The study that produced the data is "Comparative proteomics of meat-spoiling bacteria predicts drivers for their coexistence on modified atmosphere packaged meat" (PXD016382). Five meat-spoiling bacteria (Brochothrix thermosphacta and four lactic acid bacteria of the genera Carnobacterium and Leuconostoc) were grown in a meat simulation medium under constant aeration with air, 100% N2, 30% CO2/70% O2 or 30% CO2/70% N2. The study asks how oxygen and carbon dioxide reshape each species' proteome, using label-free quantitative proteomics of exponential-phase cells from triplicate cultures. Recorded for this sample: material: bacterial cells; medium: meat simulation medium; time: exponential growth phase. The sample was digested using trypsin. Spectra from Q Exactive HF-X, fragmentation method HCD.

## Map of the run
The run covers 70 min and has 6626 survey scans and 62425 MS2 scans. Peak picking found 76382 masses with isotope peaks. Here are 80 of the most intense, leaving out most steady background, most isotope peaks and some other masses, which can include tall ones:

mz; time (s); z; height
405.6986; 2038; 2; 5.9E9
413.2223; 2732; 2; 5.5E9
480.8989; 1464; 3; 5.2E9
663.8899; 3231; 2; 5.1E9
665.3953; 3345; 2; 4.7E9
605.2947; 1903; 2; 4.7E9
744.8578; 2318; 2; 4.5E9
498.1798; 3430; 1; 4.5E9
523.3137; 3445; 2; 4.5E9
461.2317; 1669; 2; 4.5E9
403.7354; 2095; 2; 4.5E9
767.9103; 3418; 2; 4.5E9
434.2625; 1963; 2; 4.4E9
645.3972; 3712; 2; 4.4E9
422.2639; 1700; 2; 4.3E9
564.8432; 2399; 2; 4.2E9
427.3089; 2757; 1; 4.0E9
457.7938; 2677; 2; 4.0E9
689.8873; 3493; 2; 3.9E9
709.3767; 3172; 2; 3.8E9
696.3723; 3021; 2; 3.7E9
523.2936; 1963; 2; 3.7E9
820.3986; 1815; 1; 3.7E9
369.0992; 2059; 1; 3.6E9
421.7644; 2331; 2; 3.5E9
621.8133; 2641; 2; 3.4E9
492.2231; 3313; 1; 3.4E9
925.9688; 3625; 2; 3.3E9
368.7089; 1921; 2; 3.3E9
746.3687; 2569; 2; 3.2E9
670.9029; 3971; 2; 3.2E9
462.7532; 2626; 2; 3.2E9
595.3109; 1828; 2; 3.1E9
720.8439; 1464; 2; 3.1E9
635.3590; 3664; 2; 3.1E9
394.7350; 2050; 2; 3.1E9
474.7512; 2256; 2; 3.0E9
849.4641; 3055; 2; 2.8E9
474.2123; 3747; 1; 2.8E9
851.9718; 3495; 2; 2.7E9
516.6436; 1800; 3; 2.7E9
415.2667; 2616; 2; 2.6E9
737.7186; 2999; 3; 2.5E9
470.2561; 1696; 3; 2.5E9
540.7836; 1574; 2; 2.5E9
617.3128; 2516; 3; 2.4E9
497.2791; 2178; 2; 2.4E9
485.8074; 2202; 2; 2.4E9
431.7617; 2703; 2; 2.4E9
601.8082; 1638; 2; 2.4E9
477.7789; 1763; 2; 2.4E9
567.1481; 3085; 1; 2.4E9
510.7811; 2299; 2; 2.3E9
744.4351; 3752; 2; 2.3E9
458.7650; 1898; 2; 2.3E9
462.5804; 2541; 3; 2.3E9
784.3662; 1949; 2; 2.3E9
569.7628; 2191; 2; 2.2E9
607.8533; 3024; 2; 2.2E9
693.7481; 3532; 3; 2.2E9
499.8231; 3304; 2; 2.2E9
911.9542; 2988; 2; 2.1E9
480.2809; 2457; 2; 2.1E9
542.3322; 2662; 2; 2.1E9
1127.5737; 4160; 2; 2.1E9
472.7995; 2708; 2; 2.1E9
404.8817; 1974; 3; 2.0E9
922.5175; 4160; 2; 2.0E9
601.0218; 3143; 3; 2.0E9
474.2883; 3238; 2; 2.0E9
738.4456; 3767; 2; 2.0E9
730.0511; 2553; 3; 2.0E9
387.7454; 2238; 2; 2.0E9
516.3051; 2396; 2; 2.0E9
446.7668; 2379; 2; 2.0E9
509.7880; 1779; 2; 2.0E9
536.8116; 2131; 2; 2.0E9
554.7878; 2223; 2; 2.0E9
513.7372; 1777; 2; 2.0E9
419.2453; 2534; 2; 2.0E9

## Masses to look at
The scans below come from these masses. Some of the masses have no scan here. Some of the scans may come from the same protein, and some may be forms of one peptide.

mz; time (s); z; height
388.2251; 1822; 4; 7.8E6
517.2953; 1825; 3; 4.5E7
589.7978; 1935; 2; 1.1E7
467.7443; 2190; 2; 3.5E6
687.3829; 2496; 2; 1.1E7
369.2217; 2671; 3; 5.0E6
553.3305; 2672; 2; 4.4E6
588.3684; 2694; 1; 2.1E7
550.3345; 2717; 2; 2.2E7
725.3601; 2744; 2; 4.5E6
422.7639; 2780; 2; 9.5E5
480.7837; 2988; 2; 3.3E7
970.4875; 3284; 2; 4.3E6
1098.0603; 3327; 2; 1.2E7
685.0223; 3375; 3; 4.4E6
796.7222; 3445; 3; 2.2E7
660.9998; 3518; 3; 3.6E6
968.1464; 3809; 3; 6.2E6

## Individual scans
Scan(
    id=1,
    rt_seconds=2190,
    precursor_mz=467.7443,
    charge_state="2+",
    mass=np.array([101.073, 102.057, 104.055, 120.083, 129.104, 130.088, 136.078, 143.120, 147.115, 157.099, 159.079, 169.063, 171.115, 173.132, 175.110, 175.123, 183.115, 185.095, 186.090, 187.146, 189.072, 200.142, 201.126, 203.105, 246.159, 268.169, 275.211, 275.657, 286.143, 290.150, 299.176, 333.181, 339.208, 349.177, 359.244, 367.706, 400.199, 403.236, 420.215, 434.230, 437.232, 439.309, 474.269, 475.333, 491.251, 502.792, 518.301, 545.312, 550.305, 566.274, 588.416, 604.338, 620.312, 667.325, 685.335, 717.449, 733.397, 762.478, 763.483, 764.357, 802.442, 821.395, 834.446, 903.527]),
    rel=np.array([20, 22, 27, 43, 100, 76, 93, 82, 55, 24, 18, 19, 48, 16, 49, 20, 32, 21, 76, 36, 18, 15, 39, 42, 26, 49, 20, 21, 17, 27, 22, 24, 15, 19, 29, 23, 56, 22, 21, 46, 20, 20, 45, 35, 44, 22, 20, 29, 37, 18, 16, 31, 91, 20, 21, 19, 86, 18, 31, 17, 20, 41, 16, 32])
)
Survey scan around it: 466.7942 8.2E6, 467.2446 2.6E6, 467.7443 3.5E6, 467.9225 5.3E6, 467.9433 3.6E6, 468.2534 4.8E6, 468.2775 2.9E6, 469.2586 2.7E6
Identified fragments:
y1: 147.115
y5: 518.301
y8: 821.395
b2: 171.115
b3: 286.143
y1-H2O: 129.104
y1-NH3: 130.088
a2: 143.120
immonium M: 104.055
Peptide candidates:
1. LGDMSLGNK: 99%
Source protein: ABC transporter ATP-binding protein (RAK27_05950, A0AAW9JSC8)
Probably mixed in: RAGDPSTLIAASDK, charge 3, m/z 467.92; its peaks: y3 349.177, b4 400.199, y4 420.215, y5 491.251, y6 604.338, b7 685.335

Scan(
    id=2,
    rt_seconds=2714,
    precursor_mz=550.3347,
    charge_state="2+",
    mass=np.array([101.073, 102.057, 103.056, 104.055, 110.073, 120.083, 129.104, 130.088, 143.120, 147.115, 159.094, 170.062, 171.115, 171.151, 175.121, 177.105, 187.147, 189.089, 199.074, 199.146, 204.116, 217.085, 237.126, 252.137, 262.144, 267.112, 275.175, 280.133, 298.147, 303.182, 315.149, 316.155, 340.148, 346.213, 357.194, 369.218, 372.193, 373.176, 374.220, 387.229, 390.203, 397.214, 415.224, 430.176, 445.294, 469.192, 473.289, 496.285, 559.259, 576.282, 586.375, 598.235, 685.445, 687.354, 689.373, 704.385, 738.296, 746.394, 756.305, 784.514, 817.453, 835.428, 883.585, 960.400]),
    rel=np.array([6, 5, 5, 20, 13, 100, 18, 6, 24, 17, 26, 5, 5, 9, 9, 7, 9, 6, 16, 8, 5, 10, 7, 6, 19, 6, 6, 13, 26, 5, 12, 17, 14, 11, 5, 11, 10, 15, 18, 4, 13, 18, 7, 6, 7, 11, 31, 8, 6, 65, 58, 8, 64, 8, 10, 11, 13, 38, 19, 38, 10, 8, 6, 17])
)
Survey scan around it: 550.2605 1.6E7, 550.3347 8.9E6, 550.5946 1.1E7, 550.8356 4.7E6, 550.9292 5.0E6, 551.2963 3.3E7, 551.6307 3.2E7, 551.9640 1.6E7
Identified fragments:
y1: 175.121
y2: 303.182
y3: 374.220
y4: 473.289
y5: 586.375
y6: 685.445
y7: 784.514
y8: 883.585
b2: 217.085
b3: 316.155
b4: 415.224
y3-NH3: 357.194
b2-H2O: 199.074
b3-H2O: 298.147
b4-H2O: 397.214
b5-H2O: 496.285
a1: 102.057
a2: 189.089
a4: 387.229
immonium Q: 101.073
Peptide candidates:
1. ESVVVLVAQR: 99%
Source protein: ABC transporter ATP-binding protein (RAK27_01385, A0AAW9JX76)
Probably mixed in: KTSQITSAMQMVAGAK, charge 3, m/z 551.30; its peaks: y1 147.115, y3 275.175, y4 346.213, y7 704.385, b8 817.453, y8 835.428

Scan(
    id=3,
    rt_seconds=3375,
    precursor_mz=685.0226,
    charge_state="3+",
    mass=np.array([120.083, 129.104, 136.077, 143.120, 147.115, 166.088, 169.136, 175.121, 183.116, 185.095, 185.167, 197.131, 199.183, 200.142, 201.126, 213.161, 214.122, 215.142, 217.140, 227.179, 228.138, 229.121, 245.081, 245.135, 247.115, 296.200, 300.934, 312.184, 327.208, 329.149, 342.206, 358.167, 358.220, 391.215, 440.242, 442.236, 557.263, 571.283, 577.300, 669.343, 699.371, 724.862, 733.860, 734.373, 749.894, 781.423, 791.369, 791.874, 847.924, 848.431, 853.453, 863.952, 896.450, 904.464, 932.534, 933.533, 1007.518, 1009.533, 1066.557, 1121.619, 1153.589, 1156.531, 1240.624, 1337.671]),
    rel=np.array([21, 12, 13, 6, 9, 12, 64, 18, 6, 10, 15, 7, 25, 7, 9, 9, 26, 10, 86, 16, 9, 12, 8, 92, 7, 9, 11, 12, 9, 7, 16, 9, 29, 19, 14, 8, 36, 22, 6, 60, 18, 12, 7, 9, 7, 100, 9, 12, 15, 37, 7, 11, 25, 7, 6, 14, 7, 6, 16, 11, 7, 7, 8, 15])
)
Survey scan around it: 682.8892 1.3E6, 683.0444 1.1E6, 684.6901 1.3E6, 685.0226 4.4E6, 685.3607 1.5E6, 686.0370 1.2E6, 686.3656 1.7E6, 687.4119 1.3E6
Identified fragments:
y1: 175.121
y2: 312.184
y3: 440.242
y4: 571.283
y6: 781.423
y6++: 391.215
y7: 896.450
y8: 1009.533
y9: 1066.557
y10: 1153.589
y10++: 577.300
y11: 1240.624
y12: 1337.671
y12++: 669.343
y13++: 733.860
y15++: 847.924
y16++: 904.464
b2: 245.135
b3: 358.220
y13-H2O++: 724.862
a2: 217.140
internal PS: 185.095
internal IL-CO: 199.183
internal LD-CO: 201.126
internal IL: 227.179
internal LD: 229.121
internal DE: 245.081
internal PSSG: 329.149
internal ILD: 342.206
internal LDE: 358.167
internal PSSGL: 442.236
internal PSSGLD: 557.263
y15++ isotope: 848.431
Peptide candidates:
1. LMILDEPSSGLDPLMQHR isolated at M+1: 99%
Source protein: ABC transporter ATP-binding protein (RAK27_05950, A0AAW9JSC8)

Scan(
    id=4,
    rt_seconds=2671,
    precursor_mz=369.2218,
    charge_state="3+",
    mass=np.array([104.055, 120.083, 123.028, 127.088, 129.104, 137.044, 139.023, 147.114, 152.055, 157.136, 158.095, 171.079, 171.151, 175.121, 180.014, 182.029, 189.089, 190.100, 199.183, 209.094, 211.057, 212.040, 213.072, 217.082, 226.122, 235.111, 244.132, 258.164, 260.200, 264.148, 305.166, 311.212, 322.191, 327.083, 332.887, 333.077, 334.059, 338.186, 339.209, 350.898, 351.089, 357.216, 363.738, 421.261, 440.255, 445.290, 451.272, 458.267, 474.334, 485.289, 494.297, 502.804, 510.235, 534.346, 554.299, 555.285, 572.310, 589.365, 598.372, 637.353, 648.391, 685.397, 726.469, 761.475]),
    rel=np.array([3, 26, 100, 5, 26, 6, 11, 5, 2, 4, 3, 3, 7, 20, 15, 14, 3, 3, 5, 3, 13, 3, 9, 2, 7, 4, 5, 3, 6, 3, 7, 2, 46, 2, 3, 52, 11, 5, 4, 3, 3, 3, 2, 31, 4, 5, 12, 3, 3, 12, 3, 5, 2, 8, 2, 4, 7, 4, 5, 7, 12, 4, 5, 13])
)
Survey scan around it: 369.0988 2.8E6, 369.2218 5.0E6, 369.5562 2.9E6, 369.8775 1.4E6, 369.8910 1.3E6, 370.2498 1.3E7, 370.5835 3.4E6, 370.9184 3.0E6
Identified fragments:
y1: 175.121
y2: 322.191
y3: 421.261
y4: 534.346
y5: 648.391
y6: 761.475
y7++: 445.290
y8++: 502.804
b2: 217.082
b4: 458.267
b5: 572.310
b6: 685.397
y1-NH3: 158.095
y2-NH3: 305.166
b4-H2O: 440.255
b5-H2O: 554.299
b5-NH3: 555.285
a2: 189.089
internal DKL: 357.216
immonium F: 120.083
Peptide candidates:
1. TDKLNLVFR: 99%
Source protein: ABC transporter ATP-binding protein (RAK27_01385, A0AAW9JX76)

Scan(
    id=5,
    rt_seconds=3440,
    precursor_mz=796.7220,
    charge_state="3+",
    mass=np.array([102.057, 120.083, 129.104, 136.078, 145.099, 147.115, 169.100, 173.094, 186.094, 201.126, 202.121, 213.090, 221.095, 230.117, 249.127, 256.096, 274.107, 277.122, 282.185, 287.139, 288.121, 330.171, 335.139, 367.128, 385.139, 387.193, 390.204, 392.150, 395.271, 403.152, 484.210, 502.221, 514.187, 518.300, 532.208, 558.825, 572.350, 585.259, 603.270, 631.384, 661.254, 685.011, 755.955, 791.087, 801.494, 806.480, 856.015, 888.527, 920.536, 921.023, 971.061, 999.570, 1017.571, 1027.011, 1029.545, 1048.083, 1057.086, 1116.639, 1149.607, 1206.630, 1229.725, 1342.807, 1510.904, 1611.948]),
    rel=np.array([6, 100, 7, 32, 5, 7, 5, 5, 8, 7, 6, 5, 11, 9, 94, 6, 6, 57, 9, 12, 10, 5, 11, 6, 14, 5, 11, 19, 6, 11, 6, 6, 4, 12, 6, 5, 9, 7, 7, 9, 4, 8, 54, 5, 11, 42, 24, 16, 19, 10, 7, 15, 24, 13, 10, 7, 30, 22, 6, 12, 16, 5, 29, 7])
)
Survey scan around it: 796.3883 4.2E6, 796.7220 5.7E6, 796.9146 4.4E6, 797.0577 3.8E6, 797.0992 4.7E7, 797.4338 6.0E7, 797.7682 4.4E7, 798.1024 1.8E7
Identified fragments: no assignments
Peptide candidates: no confident match

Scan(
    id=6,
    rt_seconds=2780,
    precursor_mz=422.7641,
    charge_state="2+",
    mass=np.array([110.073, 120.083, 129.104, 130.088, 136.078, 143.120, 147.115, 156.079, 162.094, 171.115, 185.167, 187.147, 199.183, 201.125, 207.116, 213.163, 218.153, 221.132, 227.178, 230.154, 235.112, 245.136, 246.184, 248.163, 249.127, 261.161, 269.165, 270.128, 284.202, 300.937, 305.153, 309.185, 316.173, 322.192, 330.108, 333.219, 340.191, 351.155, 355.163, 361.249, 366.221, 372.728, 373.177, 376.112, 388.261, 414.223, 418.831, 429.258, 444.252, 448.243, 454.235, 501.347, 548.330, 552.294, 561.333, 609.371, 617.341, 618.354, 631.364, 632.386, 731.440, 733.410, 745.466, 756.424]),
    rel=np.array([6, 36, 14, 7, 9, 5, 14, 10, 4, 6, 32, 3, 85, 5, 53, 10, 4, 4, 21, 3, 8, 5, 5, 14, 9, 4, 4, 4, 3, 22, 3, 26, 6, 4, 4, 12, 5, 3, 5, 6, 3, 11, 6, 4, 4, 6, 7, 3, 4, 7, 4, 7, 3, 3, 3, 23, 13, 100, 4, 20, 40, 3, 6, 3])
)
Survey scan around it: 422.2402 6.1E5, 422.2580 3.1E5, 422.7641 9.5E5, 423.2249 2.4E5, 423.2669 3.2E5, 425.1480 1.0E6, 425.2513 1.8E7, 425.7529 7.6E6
Identified fragments:
y1: 147.115
y2: 246.184
y3: 333.219
y4: 448.243
y5: 561.333
y6: 618.354
y7: 731.440
y7++: 366.221
b2: 227.178
b3: 284.202
y1-H2O: 129.104
y1-NH3: 130.088
a2: 199.183
internal GLDS: 373.177
Peptide candidates:
1. ILGLDSVK: 90%
Source protein: ABC transporter ATP-binding protein (RAK27_05950, A0AAW9JSC8)

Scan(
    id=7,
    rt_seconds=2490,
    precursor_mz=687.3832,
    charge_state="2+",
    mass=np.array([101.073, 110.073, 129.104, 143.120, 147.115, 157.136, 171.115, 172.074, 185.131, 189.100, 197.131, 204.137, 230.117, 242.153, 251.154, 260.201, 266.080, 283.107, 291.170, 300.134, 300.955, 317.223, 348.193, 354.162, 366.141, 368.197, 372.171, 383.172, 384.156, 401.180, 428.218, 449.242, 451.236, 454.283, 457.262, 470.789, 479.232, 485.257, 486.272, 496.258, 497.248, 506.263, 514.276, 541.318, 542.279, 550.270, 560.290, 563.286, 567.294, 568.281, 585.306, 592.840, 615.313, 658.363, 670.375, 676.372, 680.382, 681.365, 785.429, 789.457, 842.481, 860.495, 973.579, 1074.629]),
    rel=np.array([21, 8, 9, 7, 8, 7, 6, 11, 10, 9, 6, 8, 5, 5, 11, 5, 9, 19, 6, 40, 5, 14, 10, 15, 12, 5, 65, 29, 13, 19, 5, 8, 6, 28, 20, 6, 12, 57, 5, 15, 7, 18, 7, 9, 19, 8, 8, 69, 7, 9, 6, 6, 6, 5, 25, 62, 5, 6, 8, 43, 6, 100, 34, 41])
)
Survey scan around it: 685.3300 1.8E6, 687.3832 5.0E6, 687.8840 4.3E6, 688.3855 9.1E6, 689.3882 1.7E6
Identified fragments:
y1: 147.115
y2: 204.137
y3: 291.170
y4: 348.193
y5: 449.242
y6: 506.263
y7: 563.286
y8: 676.372
y9: 789.457
y10: 860.495
y11: 973.579
y12: 1074.629
b2: 172.074
b3: 300.134
b4: 401.180
b6: 585.306
y1-H2O: 129.104
y8-H2O: 658.363
y10-H2O: 842.481
y13-H2O++: 592.840
b3-NH3: 283.107
b4-H2O: 383.172
b4-NH3: 384.156
b5-H2O: 496.258
b6-H2O: 567.294
b6-NH3: 568.281
b7-H2O: 680.382
b7-NH3: 681.365
internal IG-CO: 143.120
internal IA-CO: 157.136
internal IG: 171.115
internal IA: 185.131
internal QT: 230.117
immonium Q: 101.073
Peptide candidates:
1. NGQTIAIIGGTGSGK: 99%
Source protein: ABC transporter ATP-binding protein (RAK27_01385, A0AAW9JX76)

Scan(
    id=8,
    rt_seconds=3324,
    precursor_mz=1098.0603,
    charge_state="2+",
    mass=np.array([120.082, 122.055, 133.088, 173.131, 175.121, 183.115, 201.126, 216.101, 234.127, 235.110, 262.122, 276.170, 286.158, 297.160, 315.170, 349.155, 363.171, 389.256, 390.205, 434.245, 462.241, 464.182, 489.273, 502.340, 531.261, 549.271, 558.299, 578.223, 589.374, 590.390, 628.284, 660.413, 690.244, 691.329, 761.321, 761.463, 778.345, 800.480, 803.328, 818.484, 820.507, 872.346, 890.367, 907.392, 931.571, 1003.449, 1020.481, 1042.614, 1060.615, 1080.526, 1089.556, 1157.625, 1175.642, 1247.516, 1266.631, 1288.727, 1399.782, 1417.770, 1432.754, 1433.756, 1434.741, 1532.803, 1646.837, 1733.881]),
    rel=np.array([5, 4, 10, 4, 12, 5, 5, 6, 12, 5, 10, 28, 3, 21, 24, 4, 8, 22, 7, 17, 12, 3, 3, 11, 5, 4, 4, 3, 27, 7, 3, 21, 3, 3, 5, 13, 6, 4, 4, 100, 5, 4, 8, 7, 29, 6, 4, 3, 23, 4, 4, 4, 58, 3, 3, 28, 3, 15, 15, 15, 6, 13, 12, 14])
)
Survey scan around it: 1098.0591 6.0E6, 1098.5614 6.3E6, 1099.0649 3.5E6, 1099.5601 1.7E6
Identified fragments:
y1: 175.121
y2: 276.170
y3: 389.256
y4: 502.340
y5: 589.374
y6: 660.413
y7: 761.463
y8: 818.484
y9: 931.571
y10: 1060.615
y11: 1175.642
y12: 1288.727
y13: 1417.770
y14: 1532.803
y15: 1646.837
y16: 1733.881
b2: 201.126
b3: 315.170
b4: 462.241
b5: 549.271
b7: 778.345
b8: 907.392
b9: 1020.481
y8-H2O: 800.480
y11-H2O: 1157.625
b2-H2O: 183.115
b3-H2O: 297.160
b5-H2O: 531.261
b7-NH3: 761.321
b8-NH3: 890.367
b9-NH3: 1003.449
b11-NH3: 1247.516
a2: 173.131
a4: 434.245
precursor-NH3++: 1089.556
internal TN: 216.101
internal NF-CO: 234.127
internal FS: 235.110
internal NF: 262.122
internal NFS: 349.155
internal TNF: 363.171
internal FSND: 464.182
immonium F: 120.082
Peptide candidates:
1. VTNFSNDEIDEIGTASLITR: 99%
Source protein: ABC transporter ATP-binding protein (RAK27_01385, A0AAW9JX76)

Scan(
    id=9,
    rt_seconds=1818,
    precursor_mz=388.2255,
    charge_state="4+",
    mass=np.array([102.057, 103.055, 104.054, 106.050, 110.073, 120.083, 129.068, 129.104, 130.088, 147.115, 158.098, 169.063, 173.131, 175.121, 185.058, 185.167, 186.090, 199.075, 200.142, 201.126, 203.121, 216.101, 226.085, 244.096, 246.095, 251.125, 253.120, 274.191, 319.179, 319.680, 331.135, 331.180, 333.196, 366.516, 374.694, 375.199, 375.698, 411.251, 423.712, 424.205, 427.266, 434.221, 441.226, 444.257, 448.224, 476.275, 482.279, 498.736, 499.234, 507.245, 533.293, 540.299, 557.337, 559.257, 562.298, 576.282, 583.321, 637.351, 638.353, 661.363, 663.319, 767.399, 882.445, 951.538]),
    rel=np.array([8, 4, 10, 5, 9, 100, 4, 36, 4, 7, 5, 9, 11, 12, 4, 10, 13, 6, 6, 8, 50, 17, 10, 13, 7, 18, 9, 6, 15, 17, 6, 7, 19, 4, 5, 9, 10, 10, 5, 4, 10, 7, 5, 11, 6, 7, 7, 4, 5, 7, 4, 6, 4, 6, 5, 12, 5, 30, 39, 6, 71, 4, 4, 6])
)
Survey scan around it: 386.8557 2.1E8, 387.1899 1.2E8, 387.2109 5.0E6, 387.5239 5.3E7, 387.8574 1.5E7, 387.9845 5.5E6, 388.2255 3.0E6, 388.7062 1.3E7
Identified fragments:
y1: 147.115
y5: 557.337
y8++: 427.266
y1-NH3: 130.088
y5-NH3: 540.299
Peptide candidates:
1. IKDPENPAKLPAEK: 60%
Source protein: ABC transporter ATP-binding protein (RAK27_01385, A0AAW9JX76), if the peptide is right

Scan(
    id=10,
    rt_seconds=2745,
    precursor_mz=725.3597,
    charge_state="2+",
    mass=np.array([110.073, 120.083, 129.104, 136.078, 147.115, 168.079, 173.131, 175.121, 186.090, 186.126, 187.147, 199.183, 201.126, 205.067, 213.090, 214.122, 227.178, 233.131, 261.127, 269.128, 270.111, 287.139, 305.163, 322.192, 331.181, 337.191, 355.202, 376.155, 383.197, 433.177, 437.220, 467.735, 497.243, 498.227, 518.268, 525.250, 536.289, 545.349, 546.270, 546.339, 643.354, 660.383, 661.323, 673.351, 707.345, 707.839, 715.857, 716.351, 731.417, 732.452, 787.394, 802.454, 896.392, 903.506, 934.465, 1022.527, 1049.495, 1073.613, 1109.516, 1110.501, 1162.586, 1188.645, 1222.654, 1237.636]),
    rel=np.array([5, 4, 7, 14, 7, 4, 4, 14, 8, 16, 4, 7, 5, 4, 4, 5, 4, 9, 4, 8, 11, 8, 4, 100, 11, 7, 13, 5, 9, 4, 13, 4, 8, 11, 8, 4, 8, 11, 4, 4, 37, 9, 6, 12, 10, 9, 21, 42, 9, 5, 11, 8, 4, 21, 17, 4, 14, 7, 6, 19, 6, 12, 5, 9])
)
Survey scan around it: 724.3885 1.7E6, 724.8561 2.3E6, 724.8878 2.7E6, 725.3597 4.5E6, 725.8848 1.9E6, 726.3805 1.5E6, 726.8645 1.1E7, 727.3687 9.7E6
Identified fragments:
y1: 175.121
y2: 322.192
y3: 437.220
y4: 536.289
y5: 673.351
y6: 787.394
y7: 934.465
y7++: 467.735
y8: 1049.495
y8++: 525.250
y9: 1162.586
b2: 186.090
b3: 287.139
y2-NH3: 305.163
b2-H2O: 168.079
b3-H2O: 269.128
b3-NH3: 270.111
b4-NH3: 383.197
b5-H2O: 497.243
b5-NH3: 498.227
b10-H2O: 1109.516
b10-NH3: 1110.501
precursor-H2O++: 715.857
precursor-NH3++: 716.351
immonium H: 110.073
immonium F: 120.083
Peptide candidates:
1. QGTLDFNHVDFR isolated at M+1: 99%
Source protein: ABC transporter ATP-binding protein (RAK27_01385, A0AAW9JX76)

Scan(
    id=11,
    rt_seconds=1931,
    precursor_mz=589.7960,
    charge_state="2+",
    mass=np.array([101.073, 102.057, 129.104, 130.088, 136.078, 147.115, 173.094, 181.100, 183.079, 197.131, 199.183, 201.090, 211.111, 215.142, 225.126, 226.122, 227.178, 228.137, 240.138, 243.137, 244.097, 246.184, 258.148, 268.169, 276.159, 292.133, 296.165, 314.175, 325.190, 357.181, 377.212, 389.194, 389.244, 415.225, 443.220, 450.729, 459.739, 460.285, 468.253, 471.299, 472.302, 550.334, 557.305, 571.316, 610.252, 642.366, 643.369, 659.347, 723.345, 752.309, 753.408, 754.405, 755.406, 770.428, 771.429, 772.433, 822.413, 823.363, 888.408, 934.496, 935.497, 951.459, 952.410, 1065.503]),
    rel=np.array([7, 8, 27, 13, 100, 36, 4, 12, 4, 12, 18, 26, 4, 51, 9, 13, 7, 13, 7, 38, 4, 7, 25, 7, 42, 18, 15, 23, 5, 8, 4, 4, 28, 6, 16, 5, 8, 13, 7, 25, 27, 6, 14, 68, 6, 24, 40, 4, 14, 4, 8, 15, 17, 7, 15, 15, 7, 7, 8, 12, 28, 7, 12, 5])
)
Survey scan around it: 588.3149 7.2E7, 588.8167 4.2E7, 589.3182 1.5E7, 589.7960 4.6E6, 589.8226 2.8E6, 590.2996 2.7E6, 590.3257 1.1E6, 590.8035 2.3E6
Identified fragments:
y1: 147.115
y5: 610.252
y6: 723.345
y7: 822.413
y8: 951.459
y9: 1065.503
b2: 228.137
b3: 357.181
y1-H2O: 129.104
y1-NH3: 130.088
y6-CH4SO: 659.347
b2-NH3: 211.111
immonium E: 102.057
Peptide candidates:
1. INEVLNM(ox)DSK: 90%
Source protein: ABC transporter ATP-binding protein (RAK27_01385, A0AAW9JX76)

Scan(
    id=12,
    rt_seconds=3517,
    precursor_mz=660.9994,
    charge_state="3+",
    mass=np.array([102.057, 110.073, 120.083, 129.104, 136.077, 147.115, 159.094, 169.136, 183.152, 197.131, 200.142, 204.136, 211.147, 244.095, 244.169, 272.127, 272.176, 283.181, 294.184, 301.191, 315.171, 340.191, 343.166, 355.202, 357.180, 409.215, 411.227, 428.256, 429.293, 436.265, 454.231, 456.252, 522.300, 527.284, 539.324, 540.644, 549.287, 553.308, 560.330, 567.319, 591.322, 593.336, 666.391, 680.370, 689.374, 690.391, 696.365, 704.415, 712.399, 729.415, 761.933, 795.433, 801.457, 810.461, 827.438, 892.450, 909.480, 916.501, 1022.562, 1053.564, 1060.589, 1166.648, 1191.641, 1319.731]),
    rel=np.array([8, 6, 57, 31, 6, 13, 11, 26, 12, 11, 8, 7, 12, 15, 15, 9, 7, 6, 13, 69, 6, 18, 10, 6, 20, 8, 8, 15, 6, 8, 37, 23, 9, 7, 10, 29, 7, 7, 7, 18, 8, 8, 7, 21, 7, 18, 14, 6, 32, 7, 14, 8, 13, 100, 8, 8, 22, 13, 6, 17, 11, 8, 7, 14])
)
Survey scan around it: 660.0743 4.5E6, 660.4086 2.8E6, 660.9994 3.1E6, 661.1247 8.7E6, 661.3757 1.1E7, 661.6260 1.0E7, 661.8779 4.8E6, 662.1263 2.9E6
Identified fragments:
y1: 147.115
y2: 294.184
y3: 409.215
y4: 522.300
y5: 593.336
y6: 680.370
y7: 827.438
b2: 200.142
b3: 315.171
b4: 428.256
b5: 591.322
b6: 690.391
y1-H2O: 129.104
b4-NH3: 411.227
immonium F: 120.083
immonium Y: 136.077
Peptide candidates:
1. KADIYVFDDSFSALDFK: 99%
Source protein: ABC transporter ATP-binding protein (RAK27_01385, A0AAW9JX76)
Probably mixed in: VGNALPLENIPVGTVIHNIEMKPGK, charge 4, m/z 660.88; its peaks: y2 204.136, y3 301.191, y5 560.330, y6 689.374, y8 916.501, y9 1053.564, y10 1166.648

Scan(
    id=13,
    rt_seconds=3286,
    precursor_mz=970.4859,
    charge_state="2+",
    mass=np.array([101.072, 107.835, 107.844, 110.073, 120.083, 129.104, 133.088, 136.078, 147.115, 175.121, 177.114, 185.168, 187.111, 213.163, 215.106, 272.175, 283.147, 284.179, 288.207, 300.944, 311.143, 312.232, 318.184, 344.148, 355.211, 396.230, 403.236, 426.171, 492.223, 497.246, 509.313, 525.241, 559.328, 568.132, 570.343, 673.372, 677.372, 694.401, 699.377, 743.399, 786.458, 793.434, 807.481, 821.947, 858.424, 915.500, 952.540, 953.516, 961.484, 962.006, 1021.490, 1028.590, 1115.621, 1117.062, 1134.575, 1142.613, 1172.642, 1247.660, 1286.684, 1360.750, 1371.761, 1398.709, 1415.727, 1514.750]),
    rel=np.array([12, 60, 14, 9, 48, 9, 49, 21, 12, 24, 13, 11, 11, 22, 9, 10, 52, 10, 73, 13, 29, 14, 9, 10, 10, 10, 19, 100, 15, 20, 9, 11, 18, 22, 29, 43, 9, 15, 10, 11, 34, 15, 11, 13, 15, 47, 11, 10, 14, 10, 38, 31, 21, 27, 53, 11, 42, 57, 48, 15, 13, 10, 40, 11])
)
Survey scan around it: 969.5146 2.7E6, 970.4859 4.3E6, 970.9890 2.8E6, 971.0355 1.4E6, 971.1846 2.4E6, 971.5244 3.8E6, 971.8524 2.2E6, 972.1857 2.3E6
Identified fragments:
y1: 175.121
y2: 288.207
y3: 403.236
y5: 559.328
y6: 673.372
y7: 786.458
y8: 915.500
y9: 1028.590
y10: 1115.621
y11: 1172.642
y12: 1286.684
y13: 1415.727
b2: 311.143
b3: 426.171
b4: 525.241
y13-NH3: 1398.709
a2: 283.147
a4: 497.246
precursor-H2O++: 961.484
internal DV-CO: 187.111
internal DV: 215.106
internal DVE: 344.148
immonium F: 120.083
immonium Y: 136.078
Peptide candidates:
1. FYDVENGSIEINGVDIR: 99%
Source protein: ABC transporter ATP-binding protein (RAK27_01385, A0AAW9JX76)

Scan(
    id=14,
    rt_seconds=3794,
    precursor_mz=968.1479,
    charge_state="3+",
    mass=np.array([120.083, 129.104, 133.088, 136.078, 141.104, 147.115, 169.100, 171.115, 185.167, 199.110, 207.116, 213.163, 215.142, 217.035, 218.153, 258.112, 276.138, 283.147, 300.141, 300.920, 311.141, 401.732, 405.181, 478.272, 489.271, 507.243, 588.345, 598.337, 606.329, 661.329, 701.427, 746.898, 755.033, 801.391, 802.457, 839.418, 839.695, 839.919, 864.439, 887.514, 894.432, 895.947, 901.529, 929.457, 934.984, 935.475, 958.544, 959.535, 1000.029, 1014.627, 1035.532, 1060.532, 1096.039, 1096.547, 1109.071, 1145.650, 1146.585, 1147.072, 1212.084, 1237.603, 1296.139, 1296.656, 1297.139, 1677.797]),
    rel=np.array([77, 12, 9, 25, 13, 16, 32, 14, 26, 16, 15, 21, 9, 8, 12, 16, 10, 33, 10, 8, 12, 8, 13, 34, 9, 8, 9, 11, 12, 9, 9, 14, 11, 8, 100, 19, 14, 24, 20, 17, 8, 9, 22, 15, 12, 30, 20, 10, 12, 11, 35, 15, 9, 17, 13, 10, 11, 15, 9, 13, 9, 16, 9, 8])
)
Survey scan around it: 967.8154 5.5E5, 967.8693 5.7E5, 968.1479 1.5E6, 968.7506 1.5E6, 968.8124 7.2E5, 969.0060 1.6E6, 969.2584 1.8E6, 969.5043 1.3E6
Identified fragments:
y1: 147.115
y2: 218.153
y6: 661.329
y15: 1677.797
y15++: 839.418
y16++: 895.947
y19++: 1060.532
y20++: 1096.039
y21++: 1146.585
y22++: 1212.084
y24++: 1296.139
b2: 311.141
y1-H2O: 129.104
a2: 283.147
internal PAM: 300.141
immonium F: 120.083
immonium Y: 136.078
y15++ isotope: 839.919
y20++ isotope: 1096.547
Peptide candidates:
1. FYPAMTASEIIGYAAEFHQIQDAEAK isolated at M+1: 90%
Source protein: ABC transporter ATP-binding protein (RAK27_05950, A0AAW9JSC8)

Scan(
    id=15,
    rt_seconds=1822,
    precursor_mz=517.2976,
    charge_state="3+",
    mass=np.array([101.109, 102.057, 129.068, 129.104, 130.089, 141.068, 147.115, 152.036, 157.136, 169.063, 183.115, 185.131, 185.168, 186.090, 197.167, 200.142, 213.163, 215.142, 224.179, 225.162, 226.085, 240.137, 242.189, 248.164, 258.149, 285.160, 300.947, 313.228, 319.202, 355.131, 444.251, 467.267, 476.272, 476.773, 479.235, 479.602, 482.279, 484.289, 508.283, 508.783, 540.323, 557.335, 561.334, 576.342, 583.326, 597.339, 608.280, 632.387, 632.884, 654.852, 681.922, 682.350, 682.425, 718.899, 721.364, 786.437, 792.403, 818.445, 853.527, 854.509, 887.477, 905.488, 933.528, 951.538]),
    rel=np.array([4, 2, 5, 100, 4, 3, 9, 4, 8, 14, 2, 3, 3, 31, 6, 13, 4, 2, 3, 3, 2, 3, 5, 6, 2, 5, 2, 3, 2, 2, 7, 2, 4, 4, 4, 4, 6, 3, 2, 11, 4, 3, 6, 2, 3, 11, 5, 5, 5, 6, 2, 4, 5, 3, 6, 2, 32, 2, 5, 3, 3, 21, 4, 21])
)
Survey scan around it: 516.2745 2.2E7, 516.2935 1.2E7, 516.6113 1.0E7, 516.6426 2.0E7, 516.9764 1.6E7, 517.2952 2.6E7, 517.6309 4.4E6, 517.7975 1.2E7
Identified fragments:
y1: 147.115
y4: 444.251
y5: 557.335
y8: 853.527
y9++: 484.289
y11++: 597.339
y12++: 654.852
y13++: 718.899
y13+++: 479.602
b2: 242.189
y1-H2O: 129.104
y1-NH3: 130.089
y2-H2O: 258.149
b2-H2O: 224.179
b2-NH3: 225.162
immonium K: 101.109
immonium E: 102.057
Peptide candidates:
1. IKDPENPAKLPAEK: 90%
Source protein: ABC transporter ATP-binding protein (RAK27_01385, A0AAW9JX76)
Probably mixed in: GQVLAKPGTITPHTK, charge 3, m/z 516.64; its peaks: b2 186.090, y2 248.164, b3 285.160, y4 482.279, y5 583.326, y9 951.538

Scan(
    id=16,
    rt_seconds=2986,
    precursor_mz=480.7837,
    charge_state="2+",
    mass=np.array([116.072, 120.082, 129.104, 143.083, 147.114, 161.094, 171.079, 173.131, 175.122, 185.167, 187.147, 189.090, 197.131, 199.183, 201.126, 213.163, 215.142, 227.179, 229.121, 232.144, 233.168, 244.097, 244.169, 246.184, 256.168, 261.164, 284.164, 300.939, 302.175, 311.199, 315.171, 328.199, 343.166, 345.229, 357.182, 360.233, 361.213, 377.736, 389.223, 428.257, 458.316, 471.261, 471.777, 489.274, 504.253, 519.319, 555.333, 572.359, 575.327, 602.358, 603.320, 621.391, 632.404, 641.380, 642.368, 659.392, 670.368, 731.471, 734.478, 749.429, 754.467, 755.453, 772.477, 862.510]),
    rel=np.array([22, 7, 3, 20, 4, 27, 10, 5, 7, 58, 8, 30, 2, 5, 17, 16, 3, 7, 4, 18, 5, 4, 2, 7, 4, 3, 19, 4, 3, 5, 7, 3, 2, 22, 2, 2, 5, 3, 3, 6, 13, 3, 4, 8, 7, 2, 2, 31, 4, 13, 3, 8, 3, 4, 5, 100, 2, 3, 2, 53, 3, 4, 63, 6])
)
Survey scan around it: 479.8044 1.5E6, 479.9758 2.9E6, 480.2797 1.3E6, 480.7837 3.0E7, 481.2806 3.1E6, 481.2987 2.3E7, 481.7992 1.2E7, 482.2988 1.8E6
Identified fragments:
y1: 175.122
y2: 232.144
y3: 345.229
y4: 458.316
y5: 572.359
y6: 659.392
y7: 772.477
b2: 189.090
b3: 302.175
y3-NH3: 328.199
y5-NH3: 555.333
y6-H2O: 641.380
y6-NH3: 642.368
y7-H2O: 754.467
y7-NH3: 755.453
y7-H2O++: 377.736
b2-H2O: 171.079
b3-H2O: 284.164
a2: 161.094
precursor-H2O++: 471.777
internal LS-CO: 173.131
internal TL-CO: 187.147
internal TL-H2O: 197.131
internal LL-CO: 199.183
internal LS: 201.126
internal TL: 215.142
internal LL: 227.179
internal LSN: 315.171
internal LSNL: 428.257
Peptide candidates:
1. STLSNLLGR: 99%
Source protein: ABC transporter ATP-binding protein (RAK27_01385, A0AAW9JX76)
Probably mixed in: VIFLQDVK, charge 2, m/z 481.30; its peaks: y1 147.114, b2 213.163, y2 246.184, b3 360.233, y3 361.213, y4 489.274, y5 602.358, y6 749.429, y7 862.510

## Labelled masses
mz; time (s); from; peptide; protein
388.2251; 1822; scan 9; IKDPENPAKLPAEK (uncertain); ABC transporter ATP-binding protein (A0AAW9JX76), if the peptide is right
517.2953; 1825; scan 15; IKDPENPAKLPAEK; ABC transporter ATP-binding protein (A0AAW9JX76)
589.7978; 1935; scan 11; INEVLNM(ox)DSK; ABC transporter ATP-binding protein (A0AAW9JX76)
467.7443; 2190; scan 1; LGDMSLGNK; ABC transporter ATP-binding protein (A0AAW9JSC8)
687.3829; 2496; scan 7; NGQTIAIIGGTGSGK; ABC transporter ATP-binding protein (A0AAW9JX76)
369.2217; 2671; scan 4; TDKLNLVFR; ABC transporter ATP-binding protein (A0AAW9JX76)
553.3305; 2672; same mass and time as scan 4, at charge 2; TDKLNLVFR; ABC transporter ATP-binding protein (A0AAW9JX76)
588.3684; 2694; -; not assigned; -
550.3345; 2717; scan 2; ESVVVLVAQR; ABC transporter ATP-binding protein (A0AAW9JX76)
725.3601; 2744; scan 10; QGTLDFNHVDFR isolated at M+1; ABC transporter ATP-binding protein (A0AAW9JX76)
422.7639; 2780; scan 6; ILGLDSVK; ABC transporter ATP-binding protein (A0AAW9JSC8)
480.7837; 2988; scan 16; STLSNLLGR; ABC transporter ATP-binding protein (A0AAW9JX76)
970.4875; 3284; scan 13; FYDVENGSIEINGVDIR; ABC transporter ATP-binding protein (A0AAW9JX76)
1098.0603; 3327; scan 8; VTNFSNDEIDEIGTASLITR; ABC transporter ATP-binding protein (A0AAW9JX76)
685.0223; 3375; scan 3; LMILDEPSSGLDPLMQHR isolated at M+1; ABC transporter ATP-binding protein (A0AAW9JSC8)
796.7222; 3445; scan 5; not assigned; -
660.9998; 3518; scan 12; KADIYVFDDSFSALDFK; ABC transporter ATP-binding protein (A0AAW9JX76)
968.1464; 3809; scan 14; FYPAMTASEIIGYAAEFHQIQDAEAK isolated at M+1; ABC transporter ATP-binding protein (A0AAW9JSC8)

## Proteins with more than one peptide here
- Scans 1, 3, 6 and 14: 4 peptides of ABC transporter ATP-binding protein (RAK27_05950, A0AAW9JSC8). These scans cover residues 62-69, 87-112, 128-136 and 151-168 of its 295 residues.
- Scans 2, 4, 7, 8, 10, 11, 12, 13, 15 and 16: 10 peptides of ABC transporter ATP-binding protein (RAK27_01385, A0AAW9JX76). These scans cover residues 94-113, 186-194, 304-339, 357-397, 486-502 and 517-526 of its 573 residues. Scan 9 may belong here too.